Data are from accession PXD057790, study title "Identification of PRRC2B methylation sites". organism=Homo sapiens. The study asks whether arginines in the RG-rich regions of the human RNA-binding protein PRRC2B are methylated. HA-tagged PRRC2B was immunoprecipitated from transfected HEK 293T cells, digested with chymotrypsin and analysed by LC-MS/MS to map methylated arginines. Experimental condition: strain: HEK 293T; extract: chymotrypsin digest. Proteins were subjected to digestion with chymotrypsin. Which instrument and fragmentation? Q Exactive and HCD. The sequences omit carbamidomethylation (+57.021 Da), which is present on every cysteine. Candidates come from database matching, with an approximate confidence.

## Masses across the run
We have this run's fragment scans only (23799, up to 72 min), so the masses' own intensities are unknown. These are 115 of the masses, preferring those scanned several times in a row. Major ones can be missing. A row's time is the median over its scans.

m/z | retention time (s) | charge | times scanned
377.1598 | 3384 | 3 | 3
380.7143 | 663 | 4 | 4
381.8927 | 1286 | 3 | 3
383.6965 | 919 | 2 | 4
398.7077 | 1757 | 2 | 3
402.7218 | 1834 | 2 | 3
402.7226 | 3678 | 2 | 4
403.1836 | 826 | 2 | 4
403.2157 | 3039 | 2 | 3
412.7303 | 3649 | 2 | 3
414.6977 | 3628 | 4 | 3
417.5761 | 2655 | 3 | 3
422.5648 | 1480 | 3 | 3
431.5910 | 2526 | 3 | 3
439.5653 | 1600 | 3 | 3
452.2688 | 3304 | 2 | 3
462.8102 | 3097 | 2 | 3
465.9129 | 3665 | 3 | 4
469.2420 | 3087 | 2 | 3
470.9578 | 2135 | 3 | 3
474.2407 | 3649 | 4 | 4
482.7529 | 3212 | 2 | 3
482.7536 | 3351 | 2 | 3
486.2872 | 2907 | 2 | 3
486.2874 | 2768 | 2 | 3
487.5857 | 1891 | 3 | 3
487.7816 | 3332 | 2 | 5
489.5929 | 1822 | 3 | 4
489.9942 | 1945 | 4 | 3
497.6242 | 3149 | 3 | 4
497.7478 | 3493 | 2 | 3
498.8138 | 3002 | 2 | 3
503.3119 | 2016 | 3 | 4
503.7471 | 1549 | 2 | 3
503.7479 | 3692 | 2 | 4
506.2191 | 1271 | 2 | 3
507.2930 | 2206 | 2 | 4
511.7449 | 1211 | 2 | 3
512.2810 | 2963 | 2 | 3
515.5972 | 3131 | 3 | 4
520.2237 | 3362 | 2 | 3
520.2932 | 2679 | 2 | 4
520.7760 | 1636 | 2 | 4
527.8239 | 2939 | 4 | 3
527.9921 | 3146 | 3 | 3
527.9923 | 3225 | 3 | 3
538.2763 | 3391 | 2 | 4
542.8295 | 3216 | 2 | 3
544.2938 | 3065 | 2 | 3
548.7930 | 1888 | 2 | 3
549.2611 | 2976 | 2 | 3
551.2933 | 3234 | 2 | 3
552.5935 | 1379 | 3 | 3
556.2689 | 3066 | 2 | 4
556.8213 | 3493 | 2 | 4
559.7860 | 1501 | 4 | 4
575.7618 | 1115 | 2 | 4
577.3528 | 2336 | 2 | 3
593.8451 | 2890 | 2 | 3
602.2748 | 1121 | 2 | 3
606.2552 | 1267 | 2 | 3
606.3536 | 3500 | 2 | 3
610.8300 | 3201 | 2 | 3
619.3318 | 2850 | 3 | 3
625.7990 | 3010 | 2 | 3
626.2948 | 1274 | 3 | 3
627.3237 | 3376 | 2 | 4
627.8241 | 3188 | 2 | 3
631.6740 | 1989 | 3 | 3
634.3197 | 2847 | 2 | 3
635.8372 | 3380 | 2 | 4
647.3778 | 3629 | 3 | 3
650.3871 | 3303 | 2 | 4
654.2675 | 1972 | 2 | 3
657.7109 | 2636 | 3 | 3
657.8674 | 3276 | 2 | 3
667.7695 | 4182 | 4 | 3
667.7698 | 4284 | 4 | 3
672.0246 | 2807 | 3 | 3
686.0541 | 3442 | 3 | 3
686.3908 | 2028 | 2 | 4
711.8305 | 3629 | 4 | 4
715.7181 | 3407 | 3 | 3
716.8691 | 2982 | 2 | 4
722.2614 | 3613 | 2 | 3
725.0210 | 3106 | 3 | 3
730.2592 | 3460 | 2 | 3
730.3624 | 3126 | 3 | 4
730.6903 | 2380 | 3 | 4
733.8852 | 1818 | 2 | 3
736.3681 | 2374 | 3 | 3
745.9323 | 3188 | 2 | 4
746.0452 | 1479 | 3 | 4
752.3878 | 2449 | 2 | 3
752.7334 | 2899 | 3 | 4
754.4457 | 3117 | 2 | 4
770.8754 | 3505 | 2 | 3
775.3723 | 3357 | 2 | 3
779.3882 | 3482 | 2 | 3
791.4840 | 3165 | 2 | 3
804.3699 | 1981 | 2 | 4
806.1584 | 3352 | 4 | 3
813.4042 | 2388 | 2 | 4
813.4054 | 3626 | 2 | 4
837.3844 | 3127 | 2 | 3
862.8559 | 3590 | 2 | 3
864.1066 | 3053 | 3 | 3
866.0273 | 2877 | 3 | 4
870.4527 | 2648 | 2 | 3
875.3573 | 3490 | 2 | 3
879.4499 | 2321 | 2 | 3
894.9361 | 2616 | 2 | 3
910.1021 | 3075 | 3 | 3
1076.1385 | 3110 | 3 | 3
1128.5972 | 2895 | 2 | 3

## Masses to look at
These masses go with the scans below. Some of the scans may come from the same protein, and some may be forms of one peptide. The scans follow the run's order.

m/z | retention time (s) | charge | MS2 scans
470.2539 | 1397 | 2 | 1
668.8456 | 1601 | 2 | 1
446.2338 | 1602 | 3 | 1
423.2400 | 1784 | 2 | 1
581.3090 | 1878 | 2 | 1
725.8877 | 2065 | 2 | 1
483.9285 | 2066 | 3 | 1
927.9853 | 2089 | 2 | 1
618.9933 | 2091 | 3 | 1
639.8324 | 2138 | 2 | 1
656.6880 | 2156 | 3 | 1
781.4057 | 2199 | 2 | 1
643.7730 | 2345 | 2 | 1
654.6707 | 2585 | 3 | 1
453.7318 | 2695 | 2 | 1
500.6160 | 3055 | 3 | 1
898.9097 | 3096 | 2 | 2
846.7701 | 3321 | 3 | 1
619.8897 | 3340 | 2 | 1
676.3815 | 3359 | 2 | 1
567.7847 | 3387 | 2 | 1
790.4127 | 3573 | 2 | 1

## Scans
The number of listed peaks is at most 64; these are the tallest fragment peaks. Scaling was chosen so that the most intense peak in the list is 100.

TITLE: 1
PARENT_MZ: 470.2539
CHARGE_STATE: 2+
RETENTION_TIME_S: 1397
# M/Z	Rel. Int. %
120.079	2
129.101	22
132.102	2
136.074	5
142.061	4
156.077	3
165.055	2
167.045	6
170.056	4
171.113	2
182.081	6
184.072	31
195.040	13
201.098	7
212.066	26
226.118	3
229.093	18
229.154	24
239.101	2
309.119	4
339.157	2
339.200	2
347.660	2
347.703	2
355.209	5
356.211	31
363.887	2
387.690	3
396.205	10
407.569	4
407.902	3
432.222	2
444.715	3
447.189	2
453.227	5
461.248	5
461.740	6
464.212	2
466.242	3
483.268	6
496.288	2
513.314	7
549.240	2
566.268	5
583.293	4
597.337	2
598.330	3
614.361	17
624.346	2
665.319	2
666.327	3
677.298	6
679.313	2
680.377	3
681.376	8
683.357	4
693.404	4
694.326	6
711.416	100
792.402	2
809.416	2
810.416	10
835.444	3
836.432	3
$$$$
Peak identities: 132.10 y1, 229.15 y2, 513.31 y4, 614.36 y5, 711.42 y6, 356.21 y6^2, 229.09 b2, 583.29 b5, 339.20 y3-H2O, 496.29 y4-NH3, 597.34 y5-NH3, 693.40 y6-H2O, 212.07 b2-NH3, 309.12 b3-NH3, 566.27 b5-NH3, 694.33 b6-NH3, 201.10 a2, 461.25 p-H2O^2, 461.74 p-NH3^2, 226.12 int QP, 355.21 int PTR, 483.27 int PTRQ
Candidate peptides:
1. NNPTRQPL, near certain
Protein: Interleukin enhancer-binding factor 2 (ILF2, Q12905)

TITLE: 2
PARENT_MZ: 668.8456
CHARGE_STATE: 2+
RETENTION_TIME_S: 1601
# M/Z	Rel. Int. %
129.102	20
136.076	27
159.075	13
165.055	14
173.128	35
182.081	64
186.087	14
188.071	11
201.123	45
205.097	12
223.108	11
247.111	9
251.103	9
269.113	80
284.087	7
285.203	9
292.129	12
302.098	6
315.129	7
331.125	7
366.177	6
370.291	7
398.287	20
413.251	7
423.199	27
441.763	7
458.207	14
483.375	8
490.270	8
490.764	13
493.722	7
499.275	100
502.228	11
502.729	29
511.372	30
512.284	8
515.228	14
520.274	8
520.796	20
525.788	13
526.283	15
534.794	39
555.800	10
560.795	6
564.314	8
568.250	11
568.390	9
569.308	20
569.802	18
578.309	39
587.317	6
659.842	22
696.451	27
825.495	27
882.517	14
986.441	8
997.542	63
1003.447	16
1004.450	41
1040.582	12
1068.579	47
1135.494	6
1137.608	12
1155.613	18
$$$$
Peak identities: 182.08 y1, 269.11 y2, 285.20 b2, 398.29 b3, 511.37 b4, 568.39 b5, 696.45 b6, 825.50 b7, 413.25 b7^2, 882.52 b8, 441.76 b8^2, 997.54 b9, 499.28 b9^2, 1068.58 b10, 534.79 b10^2, 1155.61 b11, 578.31 b11^2, 251.10 y2-H2O, 490.27 b9-H2O^2, 490.76 b9-NH3^2, 525.79 b10-H2O^2, 526.28 b10-NH3^2, 1137.61 b11-H2O, 569.31 b11-H2O^2, 569.80 b11-NH3^2, 370.29 a3, 483.38 a4, 1040.58 a10, 659.84 p-H2O^2, 159.08 int AS, 186.09 int GQ, 284.09 int EGD-H2O, 302.10 int EGD, 315.13 int GQE, 331.13 int GDAS, 136.08 Y immonium
Candidate peptides:
1. RKILGQEGDASY, near certain
Protein: Interleukin enhancer-binding factor 2 (ILF2, Q12905)

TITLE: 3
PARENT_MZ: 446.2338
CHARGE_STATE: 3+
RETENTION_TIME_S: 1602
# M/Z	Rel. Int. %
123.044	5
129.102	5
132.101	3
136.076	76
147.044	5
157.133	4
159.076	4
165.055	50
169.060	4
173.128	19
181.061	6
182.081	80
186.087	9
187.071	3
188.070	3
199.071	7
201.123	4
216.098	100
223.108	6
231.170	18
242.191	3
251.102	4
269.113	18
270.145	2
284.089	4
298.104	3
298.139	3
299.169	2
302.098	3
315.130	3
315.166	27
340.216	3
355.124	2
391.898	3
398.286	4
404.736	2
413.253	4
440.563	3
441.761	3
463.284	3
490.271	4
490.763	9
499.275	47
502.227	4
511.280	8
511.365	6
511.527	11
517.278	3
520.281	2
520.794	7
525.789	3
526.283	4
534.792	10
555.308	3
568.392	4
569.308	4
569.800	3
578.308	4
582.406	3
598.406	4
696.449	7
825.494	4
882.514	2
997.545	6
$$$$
Same neutral mass as scan 2, at another charge and at about the same time. Recurring here: scan 2's b8, b8^2, b9, b9^2, b10^2, b11^2, y1 and y2.
Peak identities: 182.08 y1, 269.11 y2, 398.29 b3, 568.39 b5, 696.45 b6, 825.49 b7, 413.25 b7^2, 882.51 b8, 441.76 b8^2, 997.55 b9, 499.28 b9^2, 534.79 b10^2, 578.31 b11^2, 251.10 y2-H2O, 340.22 b6-NH3^2, 404.74 b7-NH3^2, 490.27 b9-H2O^2, 490.76 b9-NH3^2, 525.79 b10-H2O^2, 526.28 b10-NH3^2, 569.31 b11-H2O^2, 569.80 b11-NH3^2, 159.08 int AS, 169.06 int EG-H2O, 186.09 int GQ, 187.07 int EG, 284.09 int EGD-H2O, 299.17 int LGQ, 302.10 int EGD, 315.13 int GQE, 136.08 Y immonium
Candidate peptides:
1. RKILGQEGDASY, near certain
Protein: Interleukin enhancer-binding factor 2 (ILF2, Q12905)

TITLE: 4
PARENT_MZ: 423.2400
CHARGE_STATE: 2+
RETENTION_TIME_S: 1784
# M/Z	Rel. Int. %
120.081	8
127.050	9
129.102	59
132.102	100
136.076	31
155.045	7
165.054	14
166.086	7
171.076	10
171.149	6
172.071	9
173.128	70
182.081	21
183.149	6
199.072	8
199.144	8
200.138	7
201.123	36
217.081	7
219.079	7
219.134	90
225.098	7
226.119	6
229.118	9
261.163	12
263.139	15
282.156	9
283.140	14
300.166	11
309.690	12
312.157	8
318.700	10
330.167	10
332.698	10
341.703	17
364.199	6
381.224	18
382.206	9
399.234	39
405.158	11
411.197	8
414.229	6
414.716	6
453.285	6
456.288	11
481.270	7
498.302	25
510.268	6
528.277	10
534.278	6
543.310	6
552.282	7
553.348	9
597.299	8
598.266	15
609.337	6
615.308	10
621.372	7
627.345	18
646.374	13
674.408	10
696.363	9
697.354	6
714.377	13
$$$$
Peak identities: 132.10 y1, 219.13 y2, 674.41 y6, 172.07 b2, 300.17 b3, 399.23 b4, 498.30 b5, 627.35 b6, 714.38 b7, 201.12 y2-H2O, 330.17 y3-H2O, 155.05 b2-NH3, 282.16 b3-H2O, 283.14 b3-NH3, 381.22 b4-H2O, 382.21 b4-NH3, 609.34 b6-H2O, 696.36 b7-H2O, 697.35 b7-NH3, 171.15 int VV-CO, 199.07 int ES-H2O, 199.14 int VV, 217.08 int ES, 229.12 int VE
Candidate peptides:
1. GNKVVESL, near certain
Protein: Interleukin enhancer-binding factor 2 (ILF2, Q12905)

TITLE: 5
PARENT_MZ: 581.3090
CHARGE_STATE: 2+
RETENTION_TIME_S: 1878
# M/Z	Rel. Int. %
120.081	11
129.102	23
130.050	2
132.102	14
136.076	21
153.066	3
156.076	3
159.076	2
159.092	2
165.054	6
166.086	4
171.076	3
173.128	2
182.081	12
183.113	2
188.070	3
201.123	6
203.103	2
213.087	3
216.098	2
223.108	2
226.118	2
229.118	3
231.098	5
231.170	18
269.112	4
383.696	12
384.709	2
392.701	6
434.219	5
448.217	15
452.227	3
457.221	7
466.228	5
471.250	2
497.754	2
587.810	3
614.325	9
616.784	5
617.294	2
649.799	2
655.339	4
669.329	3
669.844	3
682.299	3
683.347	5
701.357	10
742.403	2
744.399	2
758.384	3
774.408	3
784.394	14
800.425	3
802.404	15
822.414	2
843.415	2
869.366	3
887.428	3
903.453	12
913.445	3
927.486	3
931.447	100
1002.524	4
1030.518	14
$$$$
Peak identities: 132.10 y1, 231.17 y2, 614.33 b6, 701.36 b7, 802.40 b8, 931.45 b9, 466.23 b9^2, 1030.52 b10, 683.35 b7-H2O, 784.39 b8-H2O, 392.70 b8-H2O^2, 913.45 b9-H2O, 457.22 b9-H2O^2, 774.41 a8, 903.45 a9, 1002.52 a10, 159.08 int SA, 201.12 int EV-CO, 203.10 int TE-CO, 213.09 int TE-H2O, 216.10 int GSA, 229.12 int EV, 231.10 int TE
Candidate peptides:
1. LREGSASTEVL, near certain
Protein: U5 small nuclear ribonucleoprotein 200 kDa helicase (SNRNP200, O75643)

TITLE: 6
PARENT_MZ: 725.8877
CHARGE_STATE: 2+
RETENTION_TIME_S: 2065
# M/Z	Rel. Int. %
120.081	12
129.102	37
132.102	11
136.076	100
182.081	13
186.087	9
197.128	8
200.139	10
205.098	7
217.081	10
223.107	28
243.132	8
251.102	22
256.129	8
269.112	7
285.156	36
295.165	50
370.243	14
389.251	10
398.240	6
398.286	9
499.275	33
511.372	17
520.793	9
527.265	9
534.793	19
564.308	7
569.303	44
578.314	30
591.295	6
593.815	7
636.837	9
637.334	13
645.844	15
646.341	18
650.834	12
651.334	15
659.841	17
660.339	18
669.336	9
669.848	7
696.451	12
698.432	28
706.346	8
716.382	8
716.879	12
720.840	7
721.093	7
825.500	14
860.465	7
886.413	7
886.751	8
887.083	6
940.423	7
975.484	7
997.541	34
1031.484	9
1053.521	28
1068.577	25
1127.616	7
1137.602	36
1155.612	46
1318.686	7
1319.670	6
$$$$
Peak identities: 132.10 y1, 295.17 y2, 398.29 b3, 511.37 b4, 696.45 b6, 825.50 b7, 997.54 b9, 499.28 b9^2, 1068.58 b10, 534.79 b10^2, 1155.61 b11, 578.31 b11^2, 1318.69 b12, 659.84 b12^2, 1137.60 b11-H2O, 569.30 b11-H2O^2, 650.83 b12-H2O^2, 651.33 b12-NH3^2, 1127.62 a11, 716.38 p-H2O^2, 716.88 p-NH3^2, 186.09 int GQ, 223.11 int SY-CO, 251.10 int SY, 136.08 Y immonium, 660.34 b12^2 iso1
Candidate peptides:
1. RKILGQEGDASYL picked at isotope +1, near certain
Protein: Interleukin enhancer-binding factor 2 (ILF2, Q12905)

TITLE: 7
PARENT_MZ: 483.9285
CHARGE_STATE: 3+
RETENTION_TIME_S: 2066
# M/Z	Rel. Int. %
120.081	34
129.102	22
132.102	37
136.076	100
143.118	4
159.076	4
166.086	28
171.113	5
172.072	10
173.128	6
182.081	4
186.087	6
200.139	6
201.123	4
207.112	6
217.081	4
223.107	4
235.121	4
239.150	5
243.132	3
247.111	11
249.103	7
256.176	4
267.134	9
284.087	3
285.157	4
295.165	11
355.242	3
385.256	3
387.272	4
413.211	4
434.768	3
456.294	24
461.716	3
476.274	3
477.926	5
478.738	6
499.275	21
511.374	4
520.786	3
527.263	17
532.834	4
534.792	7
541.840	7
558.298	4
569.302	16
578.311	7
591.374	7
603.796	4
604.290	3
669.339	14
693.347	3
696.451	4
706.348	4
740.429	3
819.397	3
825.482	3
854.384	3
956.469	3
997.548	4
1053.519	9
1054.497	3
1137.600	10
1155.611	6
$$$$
Relative to scan 3, the neutral mass is about 113.08 Da heavier. The peaks in common include that scan's b6, b9, b9^2, b10^2 and b11^2. Shifted by that mass: that scan's b3 to 511.37 (b4 here), y1 to 295.17 (y2 here).
Peak identities: 132.10 y1, 295.17 y2, 511.37 b4, 696.45 b6, 997.55 b9, 499.28 b9^2, 534.79 b10^2, 1155.61 b11, 578.31 b11^2, 1137.60 b11-H2O, 569.30 b11-H2O^2, 477.93 p-H2O^3, 143.12 int LG-CO, 159.08 int AS, 171.11 int LG, 186.09 int GQ, 136.08 Y immonium
Candidate peptides:
1. RKILGQEGDASYL, near certain
Protein: Interleukin enhancer-binding factor 2 (ILF2, Q12905)

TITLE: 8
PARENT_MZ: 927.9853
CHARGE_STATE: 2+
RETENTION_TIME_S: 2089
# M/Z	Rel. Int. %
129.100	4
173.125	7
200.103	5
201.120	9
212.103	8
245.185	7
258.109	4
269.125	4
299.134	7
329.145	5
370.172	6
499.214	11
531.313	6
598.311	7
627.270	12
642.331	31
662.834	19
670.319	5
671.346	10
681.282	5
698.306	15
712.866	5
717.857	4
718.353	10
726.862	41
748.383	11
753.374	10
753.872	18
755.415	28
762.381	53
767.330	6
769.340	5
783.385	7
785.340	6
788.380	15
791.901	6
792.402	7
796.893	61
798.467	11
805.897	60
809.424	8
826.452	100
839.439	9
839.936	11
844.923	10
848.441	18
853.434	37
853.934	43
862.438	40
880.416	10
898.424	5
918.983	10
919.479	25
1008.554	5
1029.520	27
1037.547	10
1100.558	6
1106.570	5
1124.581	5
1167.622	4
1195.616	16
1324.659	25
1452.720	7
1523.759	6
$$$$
Peak identities: 245.19 y2, 531.31 y5, 1029.52 y10, 1100.56 y11, 642.33 b5, 755.42 b6, 826.45 b7, 1037.55 b9, 1124.58 b10, 1195.62 b11, 598.31 b11^2, 1324.66 b12, 662.83 b12^2, 1452.72 b13, 726.86 b13^2, 1523.76 b14, 762.38 b14^2, 805.90 b15^2, 862.44 b16^2, 809.42 b7-NH3, 1106.57 b10-H2O, 717.86 b13-H2O^2, 718.35 b13-NH3^2, 753.37 b14-H2O^2, 753.87 b14-NH3^2, 796.89 b15-H2O^2, 853.43 b16-H2O^2, 1167.62 a11, 918.98 p-H2O^2, 919.48 p-NH3^2, 200.10 int QA, 212.10 int PN, 258.11 int EQ, 299.13 int PNS, 329.15 int AEQ, 370.17 int APNS, 499.21 int PNSAE, 627.27 int PNSAEQ, 853.93 b16-H2O^2 iso1
Candidate peptides:
1. KRNQDLAPNSAEQASIL, near certain
Protein: Interleukin enhancer-binding factor 2 (ILF2, Q12905)

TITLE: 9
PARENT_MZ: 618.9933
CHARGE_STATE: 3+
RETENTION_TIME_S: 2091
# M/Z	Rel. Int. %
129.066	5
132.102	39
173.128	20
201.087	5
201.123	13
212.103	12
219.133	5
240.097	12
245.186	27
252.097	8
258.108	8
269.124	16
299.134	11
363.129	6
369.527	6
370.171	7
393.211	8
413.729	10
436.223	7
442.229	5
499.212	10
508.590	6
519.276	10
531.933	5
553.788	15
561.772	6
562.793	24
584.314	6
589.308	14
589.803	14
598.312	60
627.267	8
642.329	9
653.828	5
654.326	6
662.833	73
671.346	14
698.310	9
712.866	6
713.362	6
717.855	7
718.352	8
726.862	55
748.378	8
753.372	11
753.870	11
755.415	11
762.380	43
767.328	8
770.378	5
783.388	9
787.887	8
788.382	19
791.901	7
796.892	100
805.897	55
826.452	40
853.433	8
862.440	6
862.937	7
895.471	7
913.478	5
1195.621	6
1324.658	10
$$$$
Same neutral mass as scan 8, in a different charge state and at about the same time. Recurring here: scan 8's b11^2, b12, b12^2, b13^2, b14^2, b15^2, b16^2 and y2.
Peak identities: 132.10 y1, 245.19 y2, 642.33 b5, 755.42 b6, 826.45 b7, 413.73 b7^2, 519.28 b9^2, 562.79 b10^2, 1195.62 b11, 598.31 b11^2, 1324.66 b12, 662.83 b12^2, 726.86 b13^2, 762.38 b14^2, 805.90 b15^2, 862.44 b16^2, 553.79 b10-H2O^2, 589.31 b11-H2O^2, 589.80 b11-NH3^2, 653.83 b12-H2O^2, 654.33 b12-NH3^2, 717.86 b13-H2O^2, 718.35 b13-NH3^2, 753.37 b14-H2O^2, 753.87 b14-NH3^2, 796.89 b15-H2O^2, 853.43 b16-H2O^2, 173.13 int SI-CO, 201.09 int AE, 201.12 int SI, 212.10 int PN, 240.10 int EQ-H2O, 258.11 int EQ, 299.13 int PNS, 370.17 int APNS, 499.21 int PNSAE, 862.94 b16^2 iso1
Candidate peptides:
1. KRNQDLAPNSAEQASIL, near certain
Protein: Interleukin enhancer-binding factor 2 (ILF2, Q12905)

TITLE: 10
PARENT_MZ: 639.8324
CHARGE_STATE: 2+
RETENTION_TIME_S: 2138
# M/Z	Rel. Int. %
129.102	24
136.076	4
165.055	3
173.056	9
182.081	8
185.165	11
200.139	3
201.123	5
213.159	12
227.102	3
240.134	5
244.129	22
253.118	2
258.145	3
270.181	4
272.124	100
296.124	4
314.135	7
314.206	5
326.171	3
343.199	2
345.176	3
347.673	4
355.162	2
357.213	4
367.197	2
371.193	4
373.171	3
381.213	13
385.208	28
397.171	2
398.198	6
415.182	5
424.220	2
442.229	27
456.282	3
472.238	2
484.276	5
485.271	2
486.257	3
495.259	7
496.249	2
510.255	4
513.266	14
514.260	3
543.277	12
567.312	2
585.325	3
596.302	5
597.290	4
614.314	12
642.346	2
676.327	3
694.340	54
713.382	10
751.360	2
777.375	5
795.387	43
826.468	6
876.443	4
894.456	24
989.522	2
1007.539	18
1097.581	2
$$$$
Peak identities: 182.08 y1, 253.12 y2, 381.21 y3, 510.26 y4, 597.29 y5, 694.34 y6, 347.67 y6^2, 795.39 y7, 398.20 y7^2, 894.46 y8, 1007.54 y9, 173.06 b2, 272.12 b3, 385.21 b4, 484.28 b5, 585.33 b6, 1097.58 b11, 676.33 y6-H2O, 777.38 y7-H2O, 876.44 y8-H2O, 989.52 y9-H2O, 367.20 b4-H2O, 567.31 b6-H2O, 244.13 a3, 357.21 a4, 456.28 a5, 185.17 int VI-CO, 200.14 int KA, 201.12 int VT, 213.16 int VI, 240.13 int EK-H2O, 258.15 int EK, 270.18 int GVI, 296.12 int PSE-H2O, 314.14 int PSE, 314.21 int IVT, 345.18 int SEK, 415.18 int TPSE, 442.23 int PSEK, 513.27 int PSEKA, 136.08 Y immonium
Candidate peptides:
1. DGVIVTPSEKAY, near certain
Protein: Interleukin enhancer-binding factor 2 (ILF2, Q12905)

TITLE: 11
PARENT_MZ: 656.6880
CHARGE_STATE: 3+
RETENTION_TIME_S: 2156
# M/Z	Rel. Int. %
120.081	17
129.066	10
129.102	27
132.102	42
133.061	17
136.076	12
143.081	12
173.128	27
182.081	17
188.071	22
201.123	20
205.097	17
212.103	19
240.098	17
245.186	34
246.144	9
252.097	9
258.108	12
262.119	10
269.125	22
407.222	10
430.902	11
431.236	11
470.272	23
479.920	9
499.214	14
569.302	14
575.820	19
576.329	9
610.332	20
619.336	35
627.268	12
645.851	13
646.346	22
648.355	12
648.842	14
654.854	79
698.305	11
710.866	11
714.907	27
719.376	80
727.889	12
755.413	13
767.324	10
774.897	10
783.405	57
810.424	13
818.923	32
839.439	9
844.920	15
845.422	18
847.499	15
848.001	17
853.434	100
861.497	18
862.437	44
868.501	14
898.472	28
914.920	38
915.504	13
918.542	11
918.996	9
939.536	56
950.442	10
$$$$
Against scan 9, the neutral mass is about 113.08 Da heavier. Shared peaks include scan 9's y1 and y2. Moved by the same mass, divided by the ion's charge: that scan's b5 to 755.41 (b6 here), b6 to 868.50 (b7 here), b7 to 939.54 (b8 here), b7^2 to 470.27 (b8^2 here), b9^2 to 575.82 (b10^2 here).
Peak identities: 132.10 y1, 245.19 y2, 755.41 b6, 868.50 b7, 939.54 b8, 470.27 b8^2, 575.82 b10^2, 619.34 b11^2, 654.85 b12^2, 719.38 b13^2, 783.41 b14^2, 818.92 b15^2, 862.44 b16^2, 610.33 b11-H2O^2, 645.85 b12-H2O^2, 646.35 b12-NH3^2, 710.87 b13-NH3^2, 774.90 b14-NH3^2, 853.43 b16-H2O^2, 173.13 int SI-CO, 201.12 int SI, 212.10 int PN, 240.10 int EQ-H2O, 258.11 int EQ, 499.21 int PNSAE
Candidate peptides:
1. LKRNQDLAPNSAEQASIL, near certain
Protein: Interleukin enhancer-binding factor 2 (ILF2, Q12905)

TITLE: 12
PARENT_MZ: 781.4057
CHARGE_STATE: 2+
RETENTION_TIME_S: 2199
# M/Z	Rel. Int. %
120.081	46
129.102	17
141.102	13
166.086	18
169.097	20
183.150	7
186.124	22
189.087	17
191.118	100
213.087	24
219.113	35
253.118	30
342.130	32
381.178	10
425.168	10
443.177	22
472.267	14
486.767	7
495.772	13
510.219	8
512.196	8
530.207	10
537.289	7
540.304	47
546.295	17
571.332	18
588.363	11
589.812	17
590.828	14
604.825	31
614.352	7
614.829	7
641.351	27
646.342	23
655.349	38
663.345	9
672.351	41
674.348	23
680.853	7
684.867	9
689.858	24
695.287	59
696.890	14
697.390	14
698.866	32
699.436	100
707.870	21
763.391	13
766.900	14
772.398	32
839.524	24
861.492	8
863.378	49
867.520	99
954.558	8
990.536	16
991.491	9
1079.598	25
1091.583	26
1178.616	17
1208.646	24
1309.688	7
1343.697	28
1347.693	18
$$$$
Peak identities: 166.09 y1, 253.12 y2, 695.29 y6, 863.38 y8, 1343.70 y12, 672.35 y12^2, 219.11 b2, 472.27 b4, 571.33 b5, 699.44 b6, 867.52 b8, 1079.60 b10, 540.30 b10^2, 1208.65 b11, 604.83 b11^2, 1309.69 b12, 655.35 b12^2, 698.87 b13^2, 663.35 y12-H2O^2, 646.34 b12-H2O^2, 689.86 b13-H2O^2, 191.12 a2, 839.52 a8, 772.40 p-H2O^2, 141.10 int PA-CO, 169.10 int PA, 189.09 int TS, 213.09 int PD, 342.13 int PDE, 381.18 int PAPD, 443.18 int PDET, 510.22 int PAPDE, 530.21 int PDETS, 120.08 F immonium
Candidate peptides:
1. AFPRVKPAPDETSF, near certain
Protein: Interleukin enhancer-binding factor 2 (ILF2, Q12905)

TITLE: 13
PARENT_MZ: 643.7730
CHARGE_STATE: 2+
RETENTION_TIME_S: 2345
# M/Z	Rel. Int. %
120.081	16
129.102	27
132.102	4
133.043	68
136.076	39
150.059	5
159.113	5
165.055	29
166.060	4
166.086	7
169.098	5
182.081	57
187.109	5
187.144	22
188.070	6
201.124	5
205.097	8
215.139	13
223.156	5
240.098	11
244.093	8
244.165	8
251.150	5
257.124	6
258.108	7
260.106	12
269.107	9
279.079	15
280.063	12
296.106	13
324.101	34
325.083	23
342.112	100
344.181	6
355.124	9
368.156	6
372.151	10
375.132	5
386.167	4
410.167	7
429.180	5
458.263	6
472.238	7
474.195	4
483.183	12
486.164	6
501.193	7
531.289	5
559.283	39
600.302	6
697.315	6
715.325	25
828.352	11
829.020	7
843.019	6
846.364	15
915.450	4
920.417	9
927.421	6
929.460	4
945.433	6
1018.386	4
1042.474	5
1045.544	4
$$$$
Peak identities: 182.08 y1, 342.11 y2, 215.14 b2, 344.18 b3, 472.24 b4, 600.30 b5, 715.33 b6, 846.36 b7, 945.43 b8, 324.10 y2-H2O, 697.32 b6-H2O, 828.35 b7-H2O, 927.42 b8-H2O, 187.14 a2, 368.16 int EQQ-H2O, 372.15 int QQD, 375.13 int QDM, 386.17 int EQQ, 501.19 int EQQD, 133.04 C(cam) immonium, 136.08 Y immonium
Candidate peptides:
1. TLEQQDMVCY, near certain
Protein: Interleukin enhancer-binding factor 2 (ILF2, Q12905)

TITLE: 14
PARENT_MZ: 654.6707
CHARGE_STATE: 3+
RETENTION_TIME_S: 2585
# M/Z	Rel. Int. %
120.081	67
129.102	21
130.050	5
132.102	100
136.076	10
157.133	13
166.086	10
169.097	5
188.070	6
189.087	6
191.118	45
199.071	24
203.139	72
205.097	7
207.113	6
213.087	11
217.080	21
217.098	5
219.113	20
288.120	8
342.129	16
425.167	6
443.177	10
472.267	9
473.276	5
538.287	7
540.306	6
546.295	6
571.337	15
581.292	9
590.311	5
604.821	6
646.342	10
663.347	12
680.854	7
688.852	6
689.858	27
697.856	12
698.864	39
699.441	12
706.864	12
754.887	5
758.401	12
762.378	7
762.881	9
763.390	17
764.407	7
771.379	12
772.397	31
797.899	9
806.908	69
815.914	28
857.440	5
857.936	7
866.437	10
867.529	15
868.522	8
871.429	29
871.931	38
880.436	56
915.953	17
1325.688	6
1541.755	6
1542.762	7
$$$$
Compared with scan 12, the neutral mass is about 400.19 Da heavier. Shared peaks include scan 12's b2, b4, b5, b10^2, b11^2 and b13^2.
Peak identities: 132.10 y1, 203.14 y2, 219.11 b2, 472.27 b4, 571.34 b5, 540.31 b10^2, 604.82 b11^2, 698.86 b13^2, 772.40 b14^2, 815.91 b15^2, 880.44 b16^2, 915.95 b17^2, 646.34 b12-H2O^2, 689.86 b13-H2O^2, 763.39 b14-H2O^2, 806.91 b15-H2O^2, 871.43 b16-H2O^2, 191.12 a2, 169.10 int PA, 189.09 int TS, 199.07 int SE-H2O, 213.09 int PD, 217.08 int SE, 288.12 int SEA, 342.13 int PDE, 443.18 int PDET, 120.08 F immonium, 871.93 b16-H2O^2 iso1
Candidate peptides:
1. AFPRVKPAPDETSFSEAL, near certain
Protein: Interleukin enhancer-binding factor 2 (ILF2, Q12905)

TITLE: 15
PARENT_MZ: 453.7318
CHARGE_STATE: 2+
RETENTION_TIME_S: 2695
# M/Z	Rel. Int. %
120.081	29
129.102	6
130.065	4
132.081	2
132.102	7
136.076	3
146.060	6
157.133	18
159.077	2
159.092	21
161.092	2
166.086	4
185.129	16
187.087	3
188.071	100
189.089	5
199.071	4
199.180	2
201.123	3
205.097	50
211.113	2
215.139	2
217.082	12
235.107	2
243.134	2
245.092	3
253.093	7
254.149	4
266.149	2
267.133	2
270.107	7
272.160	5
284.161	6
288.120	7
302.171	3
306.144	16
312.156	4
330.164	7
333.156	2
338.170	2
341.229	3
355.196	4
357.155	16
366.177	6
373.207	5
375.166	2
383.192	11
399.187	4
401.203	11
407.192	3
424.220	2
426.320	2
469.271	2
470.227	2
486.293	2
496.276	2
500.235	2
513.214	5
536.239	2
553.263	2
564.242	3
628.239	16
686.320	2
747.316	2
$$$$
Peak identities: 205.10 y1, 306.14 y2, 185.13 b2, 272.16 b3, 401.20 b4, 187.09 y1-H2O, 375.17 y3-H2O, 254.15 b3-H2O, 383.19 b4-H2O, 496.28 b5-H2O, 157.13 a2, 373.21 a4, 270.11 int ASE-H2O, 284.16 int IST-H2O, 288.12 int ASE, 302.17 int IST, 312.16 int SEI-H2O, 330.16 int SEI, 159.09 W immonium
Candidate peptides:
1. LASEISTW, near certain
Protein: Interleukin enhancer-binding factor 2 (ILF2, Q12905)

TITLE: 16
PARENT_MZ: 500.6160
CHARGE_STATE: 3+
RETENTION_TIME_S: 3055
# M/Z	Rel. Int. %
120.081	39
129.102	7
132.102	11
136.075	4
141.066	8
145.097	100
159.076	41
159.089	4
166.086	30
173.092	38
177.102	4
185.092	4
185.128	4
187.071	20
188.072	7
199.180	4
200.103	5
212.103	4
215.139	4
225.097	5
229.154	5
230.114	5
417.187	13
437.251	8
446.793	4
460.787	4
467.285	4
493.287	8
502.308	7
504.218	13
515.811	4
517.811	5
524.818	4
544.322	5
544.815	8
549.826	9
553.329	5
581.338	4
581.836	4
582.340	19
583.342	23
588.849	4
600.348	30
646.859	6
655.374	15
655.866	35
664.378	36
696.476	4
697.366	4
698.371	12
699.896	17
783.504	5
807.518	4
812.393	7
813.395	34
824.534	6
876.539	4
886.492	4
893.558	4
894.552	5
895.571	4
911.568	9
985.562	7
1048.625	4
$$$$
Peak identities: 166.09 y1, 417.19 y4, 504.22 y5, 886.49 y8, 985.56 y9, 493.29 y9^2, 549.83 y10^2, 600.35 y11^2, 664.38 y12^2, 699.90 y13^2, 173.09 b2, 655.37 y12-H2O^2, 655.87 y12-NH3^2, 145.10 a2, 200.10 int AQ, 212.10 int QT-H2O, 215.14 int TL, 225.10 int SH, 230.11 int QT, 120.08 F immonium
Candidate peptides:
1. TAQTLVRILSHGGF, near certain
Protein: Interleukin enhancer-binding factor 2 (ILF2, Q12905)

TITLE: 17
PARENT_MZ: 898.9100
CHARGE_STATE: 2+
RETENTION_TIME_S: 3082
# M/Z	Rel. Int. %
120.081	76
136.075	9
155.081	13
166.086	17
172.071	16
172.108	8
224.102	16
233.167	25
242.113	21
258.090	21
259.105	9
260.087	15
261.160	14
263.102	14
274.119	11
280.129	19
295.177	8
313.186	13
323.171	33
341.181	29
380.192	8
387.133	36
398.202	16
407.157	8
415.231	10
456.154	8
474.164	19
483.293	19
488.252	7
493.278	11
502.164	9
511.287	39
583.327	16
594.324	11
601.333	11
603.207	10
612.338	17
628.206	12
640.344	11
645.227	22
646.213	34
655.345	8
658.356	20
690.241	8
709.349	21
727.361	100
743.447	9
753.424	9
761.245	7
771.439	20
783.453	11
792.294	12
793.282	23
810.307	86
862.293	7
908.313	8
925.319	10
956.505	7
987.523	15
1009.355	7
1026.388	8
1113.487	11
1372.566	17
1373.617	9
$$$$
Peak identities: 166.09 y1, 280.13 y2, 810.31 y7, 1026.39 y9, 261.16 b2, 415.23 b4, 601.33 b6, 658.36 b7, 771.44 b8, 987.52 b10, 263.10 y2-NH3, 407.16 y4-NH3, 792.29 y7-H2O, 793.28 y7-NH3, 908.31 y8-NH3, 1009.36 y9-NH3, 583.33 b6-H2O, 640.34 b7-H2O, 753.42 b8-H2O, 233.17 a2, 743.45 a8, 224.10 int PGS-H2O, 242.11 int PGS, 259.11 int SGN, 341.18 int PGSV, 387.13 int PCE, 398.20 int PGSVG, 474.16 int TDPC, 511.29 int PGSVGI, 645.23 int PCESGN, 120.08 F immonium
Candidate peptides:
1. FLPGSVGITDPCESGNF, near certain
Protein: Interleukin enhancer-binding factor 2 (ILF2, Q12905)

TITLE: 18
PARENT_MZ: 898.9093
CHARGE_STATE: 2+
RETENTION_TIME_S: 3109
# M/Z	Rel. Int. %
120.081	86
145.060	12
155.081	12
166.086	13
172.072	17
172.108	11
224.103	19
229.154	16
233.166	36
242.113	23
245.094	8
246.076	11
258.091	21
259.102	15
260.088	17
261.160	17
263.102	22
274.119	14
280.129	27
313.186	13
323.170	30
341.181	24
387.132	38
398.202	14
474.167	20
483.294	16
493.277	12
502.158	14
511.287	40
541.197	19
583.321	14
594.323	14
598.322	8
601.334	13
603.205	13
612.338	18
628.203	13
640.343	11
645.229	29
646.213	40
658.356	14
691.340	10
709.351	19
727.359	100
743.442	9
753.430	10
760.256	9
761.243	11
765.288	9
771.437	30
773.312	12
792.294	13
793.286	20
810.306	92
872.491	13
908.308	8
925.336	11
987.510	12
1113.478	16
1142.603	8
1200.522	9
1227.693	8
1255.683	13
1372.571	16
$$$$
Same precursor as scan 17 and at about the same time. The peaks in common include scan 17's b2, b6, b7, b8, b10, y1, y2 and y7.
Peak identities: 166.09 y1, 280.13 y2, 810.31 y7, 925.34 y8, 261.16 b2, 601.33 b6, 658.36 b7, 771.44 b8, 872.49 b9, 987.51 b10, 263.10 y2-NH3, 792.29 y7-H2O, 793.29 y7-NH3, 908.31 y8-NH3, 583.32 b6-H2O, 640.34 b7-H2O, 753.43 b8-H2O, 233.17 a2, 743.44 a8, 224.10 int PGS-H2O, 242.11 int PGS, 259.10 int SGN, 341.18 int PGSV, 387.13 int PCE, 398.20 int PGSVG, 474.17 int TDPC, 502.16 int DPCE, 511.29 int PGSVGI, 645.23 int PCESGN, 120.08 F immonium
Candidate peptides:
1. FLPGSVGITDPCESGNF, near certain
Protein: Interleukin enhancer-binding factor 2 (ILF2, Q12905)

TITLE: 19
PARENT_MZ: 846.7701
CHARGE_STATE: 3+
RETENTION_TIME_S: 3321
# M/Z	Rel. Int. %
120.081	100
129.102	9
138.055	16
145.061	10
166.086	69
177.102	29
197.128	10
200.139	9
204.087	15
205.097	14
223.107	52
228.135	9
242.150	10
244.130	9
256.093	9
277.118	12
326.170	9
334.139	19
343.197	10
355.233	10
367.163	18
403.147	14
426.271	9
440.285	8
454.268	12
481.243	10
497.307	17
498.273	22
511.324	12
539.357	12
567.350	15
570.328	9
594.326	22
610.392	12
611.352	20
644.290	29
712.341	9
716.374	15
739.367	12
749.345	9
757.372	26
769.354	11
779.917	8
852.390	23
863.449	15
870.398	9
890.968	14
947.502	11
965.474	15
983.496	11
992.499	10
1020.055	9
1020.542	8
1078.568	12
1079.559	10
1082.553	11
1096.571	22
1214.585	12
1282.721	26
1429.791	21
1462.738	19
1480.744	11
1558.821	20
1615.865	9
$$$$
Peak identities: 166.09 y1, 223.11 y2, 1214.59 y11, 890.97 y16^2, 947.50 y17^2, 145.06 b2, 403.15 b4, 644.29 b6, 757.37 b7, 1020.06 b19^2, 205.10 y2-H2O, 334.14 y3-H2O, 256.09 b3-H2O, 739.37 b7-H2O, 326.17 int PVE, 355.23 int QLL, 454.27 int PVEK, 567.35 int PVEKL, 120.08 F immonium
Candidate peptides:
1. GSEEQLLPVEKLPKYAQAGFEGF picked at isotope +1, very likely
Protein: U5 small nuclear ribonucleoprotein 200 kDa helicase (SNRNP200, O75643)

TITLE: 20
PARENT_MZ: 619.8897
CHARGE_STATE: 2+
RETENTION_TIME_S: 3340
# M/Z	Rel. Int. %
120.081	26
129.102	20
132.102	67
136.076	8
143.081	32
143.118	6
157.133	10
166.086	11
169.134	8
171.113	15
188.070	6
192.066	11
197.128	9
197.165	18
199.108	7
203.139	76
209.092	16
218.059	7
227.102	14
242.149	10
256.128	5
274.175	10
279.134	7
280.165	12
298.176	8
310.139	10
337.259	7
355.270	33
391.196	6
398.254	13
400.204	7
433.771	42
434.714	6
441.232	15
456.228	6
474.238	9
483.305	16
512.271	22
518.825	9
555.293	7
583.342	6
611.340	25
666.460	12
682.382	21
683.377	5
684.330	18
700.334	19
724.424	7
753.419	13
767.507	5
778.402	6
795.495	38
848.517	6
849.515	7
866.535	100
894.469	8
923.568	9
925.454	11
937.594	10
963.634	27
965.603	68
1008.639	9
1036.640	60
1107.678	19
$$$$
Peak identities: 132.10 y1, 203.14 y2, 274.18 y3, 355.27 b3, 666.46 b6, 795.50 b7, 398.25 b7^2, 866.54 b8, 433.77 b8^2, 965.60 b9, 483.31 b9^2, 1036.64 b10, 518.83 b10^2, 1107.68 b11, 337.26 b3-H2O, 848.52 b8-H2O, 849.52 b8-NH3, 767.51 a7, 1008.64 a10, 143.08 int AA, 143.12 int AV-CO, 171.11 int AV, 199.11 int PT, 242.15 int AVA, 441.23 int PTLE, 512.27 int PTLEA, 611.34 int PTLEAV
Candidate peptides:
1. KILPTLEAVAAL, near certain
Protein: Interleukin enhancer-binding factor 2 (ILF2, Q12905)

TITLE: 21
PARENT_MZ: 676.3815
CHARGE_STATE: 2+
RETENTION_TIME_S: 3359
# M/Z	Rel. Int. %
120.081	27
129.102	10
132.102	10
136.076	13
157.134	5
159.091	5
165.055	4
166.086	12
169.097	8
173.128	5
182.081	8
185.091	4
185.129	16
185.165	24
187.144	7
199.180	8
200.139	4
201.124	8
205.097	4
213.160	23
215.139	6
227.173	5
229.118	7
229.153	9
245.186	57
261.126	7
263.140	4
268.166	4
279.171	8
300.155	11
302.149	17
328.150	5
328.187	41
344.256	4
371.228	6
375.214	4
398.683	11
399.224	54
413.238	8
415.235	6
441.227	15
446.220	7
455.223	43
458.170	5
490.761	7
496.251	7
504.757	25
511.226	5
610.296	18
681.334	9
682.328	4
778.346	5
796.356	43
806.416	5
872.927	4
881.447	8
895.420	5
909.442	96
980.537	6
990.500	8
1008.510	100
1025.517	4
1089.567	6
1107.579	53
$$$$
Peak identities: 132.10 y1, 245.19 y2, 344.26 y3, 511.23 b5, 610.30 b6, 681.33 b7, 796.36 b8, 398.68 b8^2, 909.44 b9, 455.22 b9^2, 1008.51 b10, 504.76 b10^2, 1107.58 b11, 227.17 y2-H2O, 185.09 b2-H2O, 778.35 b8-H2O, 446.22 b9-H2O^2, 990.50 b10-H2O, 1089.57 b11-H2O, 881.45 a9, 185.17 int LV-CO, 201.12 int DL-CO, 213.16 int LV, 229.12 int DL, 300.16 int ADL, 328.19 int DLV, 399.22 int VADL
Candidate peptides:
1. TTGHNVADLVVIL, near certain
Protein: Interleukin enhancer-binding factor 2 (ILF2, Q12905)

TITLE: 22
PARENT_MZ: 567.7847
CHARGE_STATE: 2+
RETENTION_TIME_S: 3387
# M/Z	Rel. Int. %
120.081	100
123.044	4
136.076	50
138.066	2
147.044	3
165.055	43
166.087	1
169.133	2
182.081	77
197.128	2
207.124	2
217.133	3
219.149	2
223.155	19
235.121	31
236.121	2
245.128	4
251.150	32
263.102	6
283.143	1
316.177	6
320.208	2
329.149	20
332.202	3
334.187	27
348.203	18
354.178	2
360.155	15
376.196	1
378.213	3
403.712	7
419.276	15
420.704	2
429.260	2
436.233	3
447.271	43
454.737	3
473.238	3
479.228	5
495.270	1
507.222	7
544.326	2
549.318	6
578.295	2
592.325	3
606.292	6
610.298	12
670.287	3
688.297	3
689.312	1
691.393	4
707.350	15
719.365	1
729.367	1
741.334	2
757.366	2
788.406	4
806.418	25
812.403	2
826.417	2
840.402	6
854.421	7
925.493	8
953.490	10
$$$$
Peak identities: 182.08 y1, 329.15 y2, 688.30 y5, 197.13 b2, 334.19 b3, 447.27 b4, 544.33 b5, 691.39 b6, 806.42 b7, 403.71 b7^2, 953.49 b8, 670.29 y5-H2O, 316.18 b3-H2O, 429.26 b4-H2O, 788.41 b7-H2O, 169.13 a2, 419.28 a4, 925.49 a8, 207.12 int PH-CO, 217.13 int PF-CO, 223.16 int HI-CO, 235.12 int PH, 245.13 int PF, 251.15 int HI, 263.10 int FD, 348.20 int PHI, 360.16 int PFD, 473.24 int IPFD, 495.27 int HIPF, 507.22 int PFDF, 592.33 int PHIPF, 707.35 int PHIPFD, 120.08 F immonium, 136.08 Y immonium
Candidate peptides:
1. VPHIPFDFY, near certain
Protein: Interleukin enhancer-binding factor 2 (ILF2, Q12905)

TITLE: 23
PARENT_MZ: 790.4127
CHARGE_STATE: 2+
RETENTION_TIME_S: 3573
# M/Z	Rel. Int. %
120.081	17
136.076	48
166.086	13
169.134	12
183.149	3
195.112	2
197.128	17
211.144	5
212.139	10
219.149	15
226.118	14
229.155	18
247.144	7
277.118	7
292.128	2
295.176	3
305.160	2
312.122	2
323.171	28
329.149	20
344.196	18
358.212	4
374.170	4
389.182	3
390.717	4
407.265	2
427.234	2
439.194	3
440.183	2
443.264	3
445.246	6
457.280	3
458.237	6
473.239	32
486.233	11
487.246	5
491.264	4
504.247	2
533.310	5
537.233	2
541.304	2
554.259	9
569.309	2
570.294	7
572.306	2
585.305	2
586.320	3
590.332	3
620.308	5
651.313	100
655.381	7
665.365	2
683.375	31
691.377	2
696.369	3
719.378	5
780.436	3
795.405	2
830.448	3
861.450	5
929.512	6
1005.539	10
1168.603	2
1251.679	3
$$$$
Peak identities: 166.09 y1, 329.15 y2, 554.26 y4, 651.31 y5, 861.45 y7, 247.14 b2, 344.20 b3, 443.26 b4, 590.33 b5, 719.38 b6, 929.51 b8, 1251.68 b11, 439.19 y3-H2O, 440.18 y3-NH3, 537.23 y4-NH3, 219.15 a2, 691.38 a6, 169.13 int VP-CO, 183.15 int PL-CO, 195.11 int PP, 197.13 int VP, 211.14 int PL, 226.12 int PQ, 277.12 int FE, 292.13 int QY, 323.17 int PPQ, 374.17 int FEP, 389.18 int PQY, 473.24 int PVFE, 486.23 int PPQY, 533.31 int PLPPQ, 570.29 int PVFEP, 683.38 int PVFEPL, 696.37 int PLPPQY, 120.08 F immonium, 136.08 Y immonium
Candidate peptides:
1. FVPVFEPLPPQYF, near certain
Protein: U5 small nuclear ribonucleoprotein 200 kDa helicase (SNRNP200, O75643)

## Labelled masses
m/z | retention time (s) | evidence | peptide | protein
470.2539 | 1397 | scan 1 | NNPTRQPL | ILF2
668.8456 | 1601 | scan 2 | RKILGQEGDASY | ILF2
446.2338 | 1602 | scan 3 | RKILGQEGDASY | ILF2
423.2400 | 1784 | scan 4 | GNKVVESL | ILF2
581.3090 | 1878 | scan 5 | LREGSASTEVL | SNRNP200
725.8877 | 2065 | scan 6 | RKILGQEGDASYL picked at isotope +1 | ILF2
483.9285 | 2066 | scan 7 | RKILGQEGDASYL | ILF2
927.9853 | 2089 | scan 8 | KRNQDLAPNSAEQASIL | ILF2
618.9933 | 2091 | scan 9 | KRNQDLAPNSAEQASIL | ILF2
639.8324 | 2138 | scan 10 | DGVIVTPSEKAY | ILF2
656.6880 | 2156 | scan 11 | LKRNQDLAPNSAEQASIL | ILF2
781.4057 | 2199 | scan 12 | AFPRVKPAPDETSF | ILF2
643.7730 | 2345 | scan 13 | TLEQQDMVCY | ILF2
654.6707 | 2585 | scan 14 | AFPRVKPAPDETSFSEAL | ILF2
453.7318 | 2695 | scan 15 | LASEISTW | ILF2
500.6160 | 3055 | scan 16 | TAQTLVRILSHGGF | ILF2
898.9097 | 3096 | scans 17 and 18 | FLPGSVGITDPCESGNF | ILF2
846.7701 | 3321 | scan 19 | GSEEQLLPVEKLPKYAQAGFEGF picked at isotope +1 | SNRNP200
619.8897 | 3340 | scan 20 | KILPTLEAVAAL | ILF2
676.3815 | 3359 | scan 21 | TTGHNVADLVVIL | ILF2
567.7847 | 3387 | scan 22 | VPHIPFDFY | ILF2
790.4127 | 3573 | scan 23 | FVPVFEPLPPQYF | SNRNP200

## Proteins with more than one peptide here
- Scans 1, 2, 3, 4, 6, 7, 8, 9, 10, 11, 12, 13, 14, 15, 16, 17, 18, 20, 21 and 22: 16 peptides of Interleukin enhancer-binding factor 2 (ILF2, Q12905). These scans cover residues 27-35, 40-75, 114-146, 255-262, 280-296 and 303-358 of its 390 residues.
- Scans 5, 19 and 23: 3 peptides of U5 small nuclear ribonucleoprotein 200 kDa helicase (SNRNP200, O75643). These scans cover residues 456-478, 752-762 and 1255-1267 of its 2136 residues.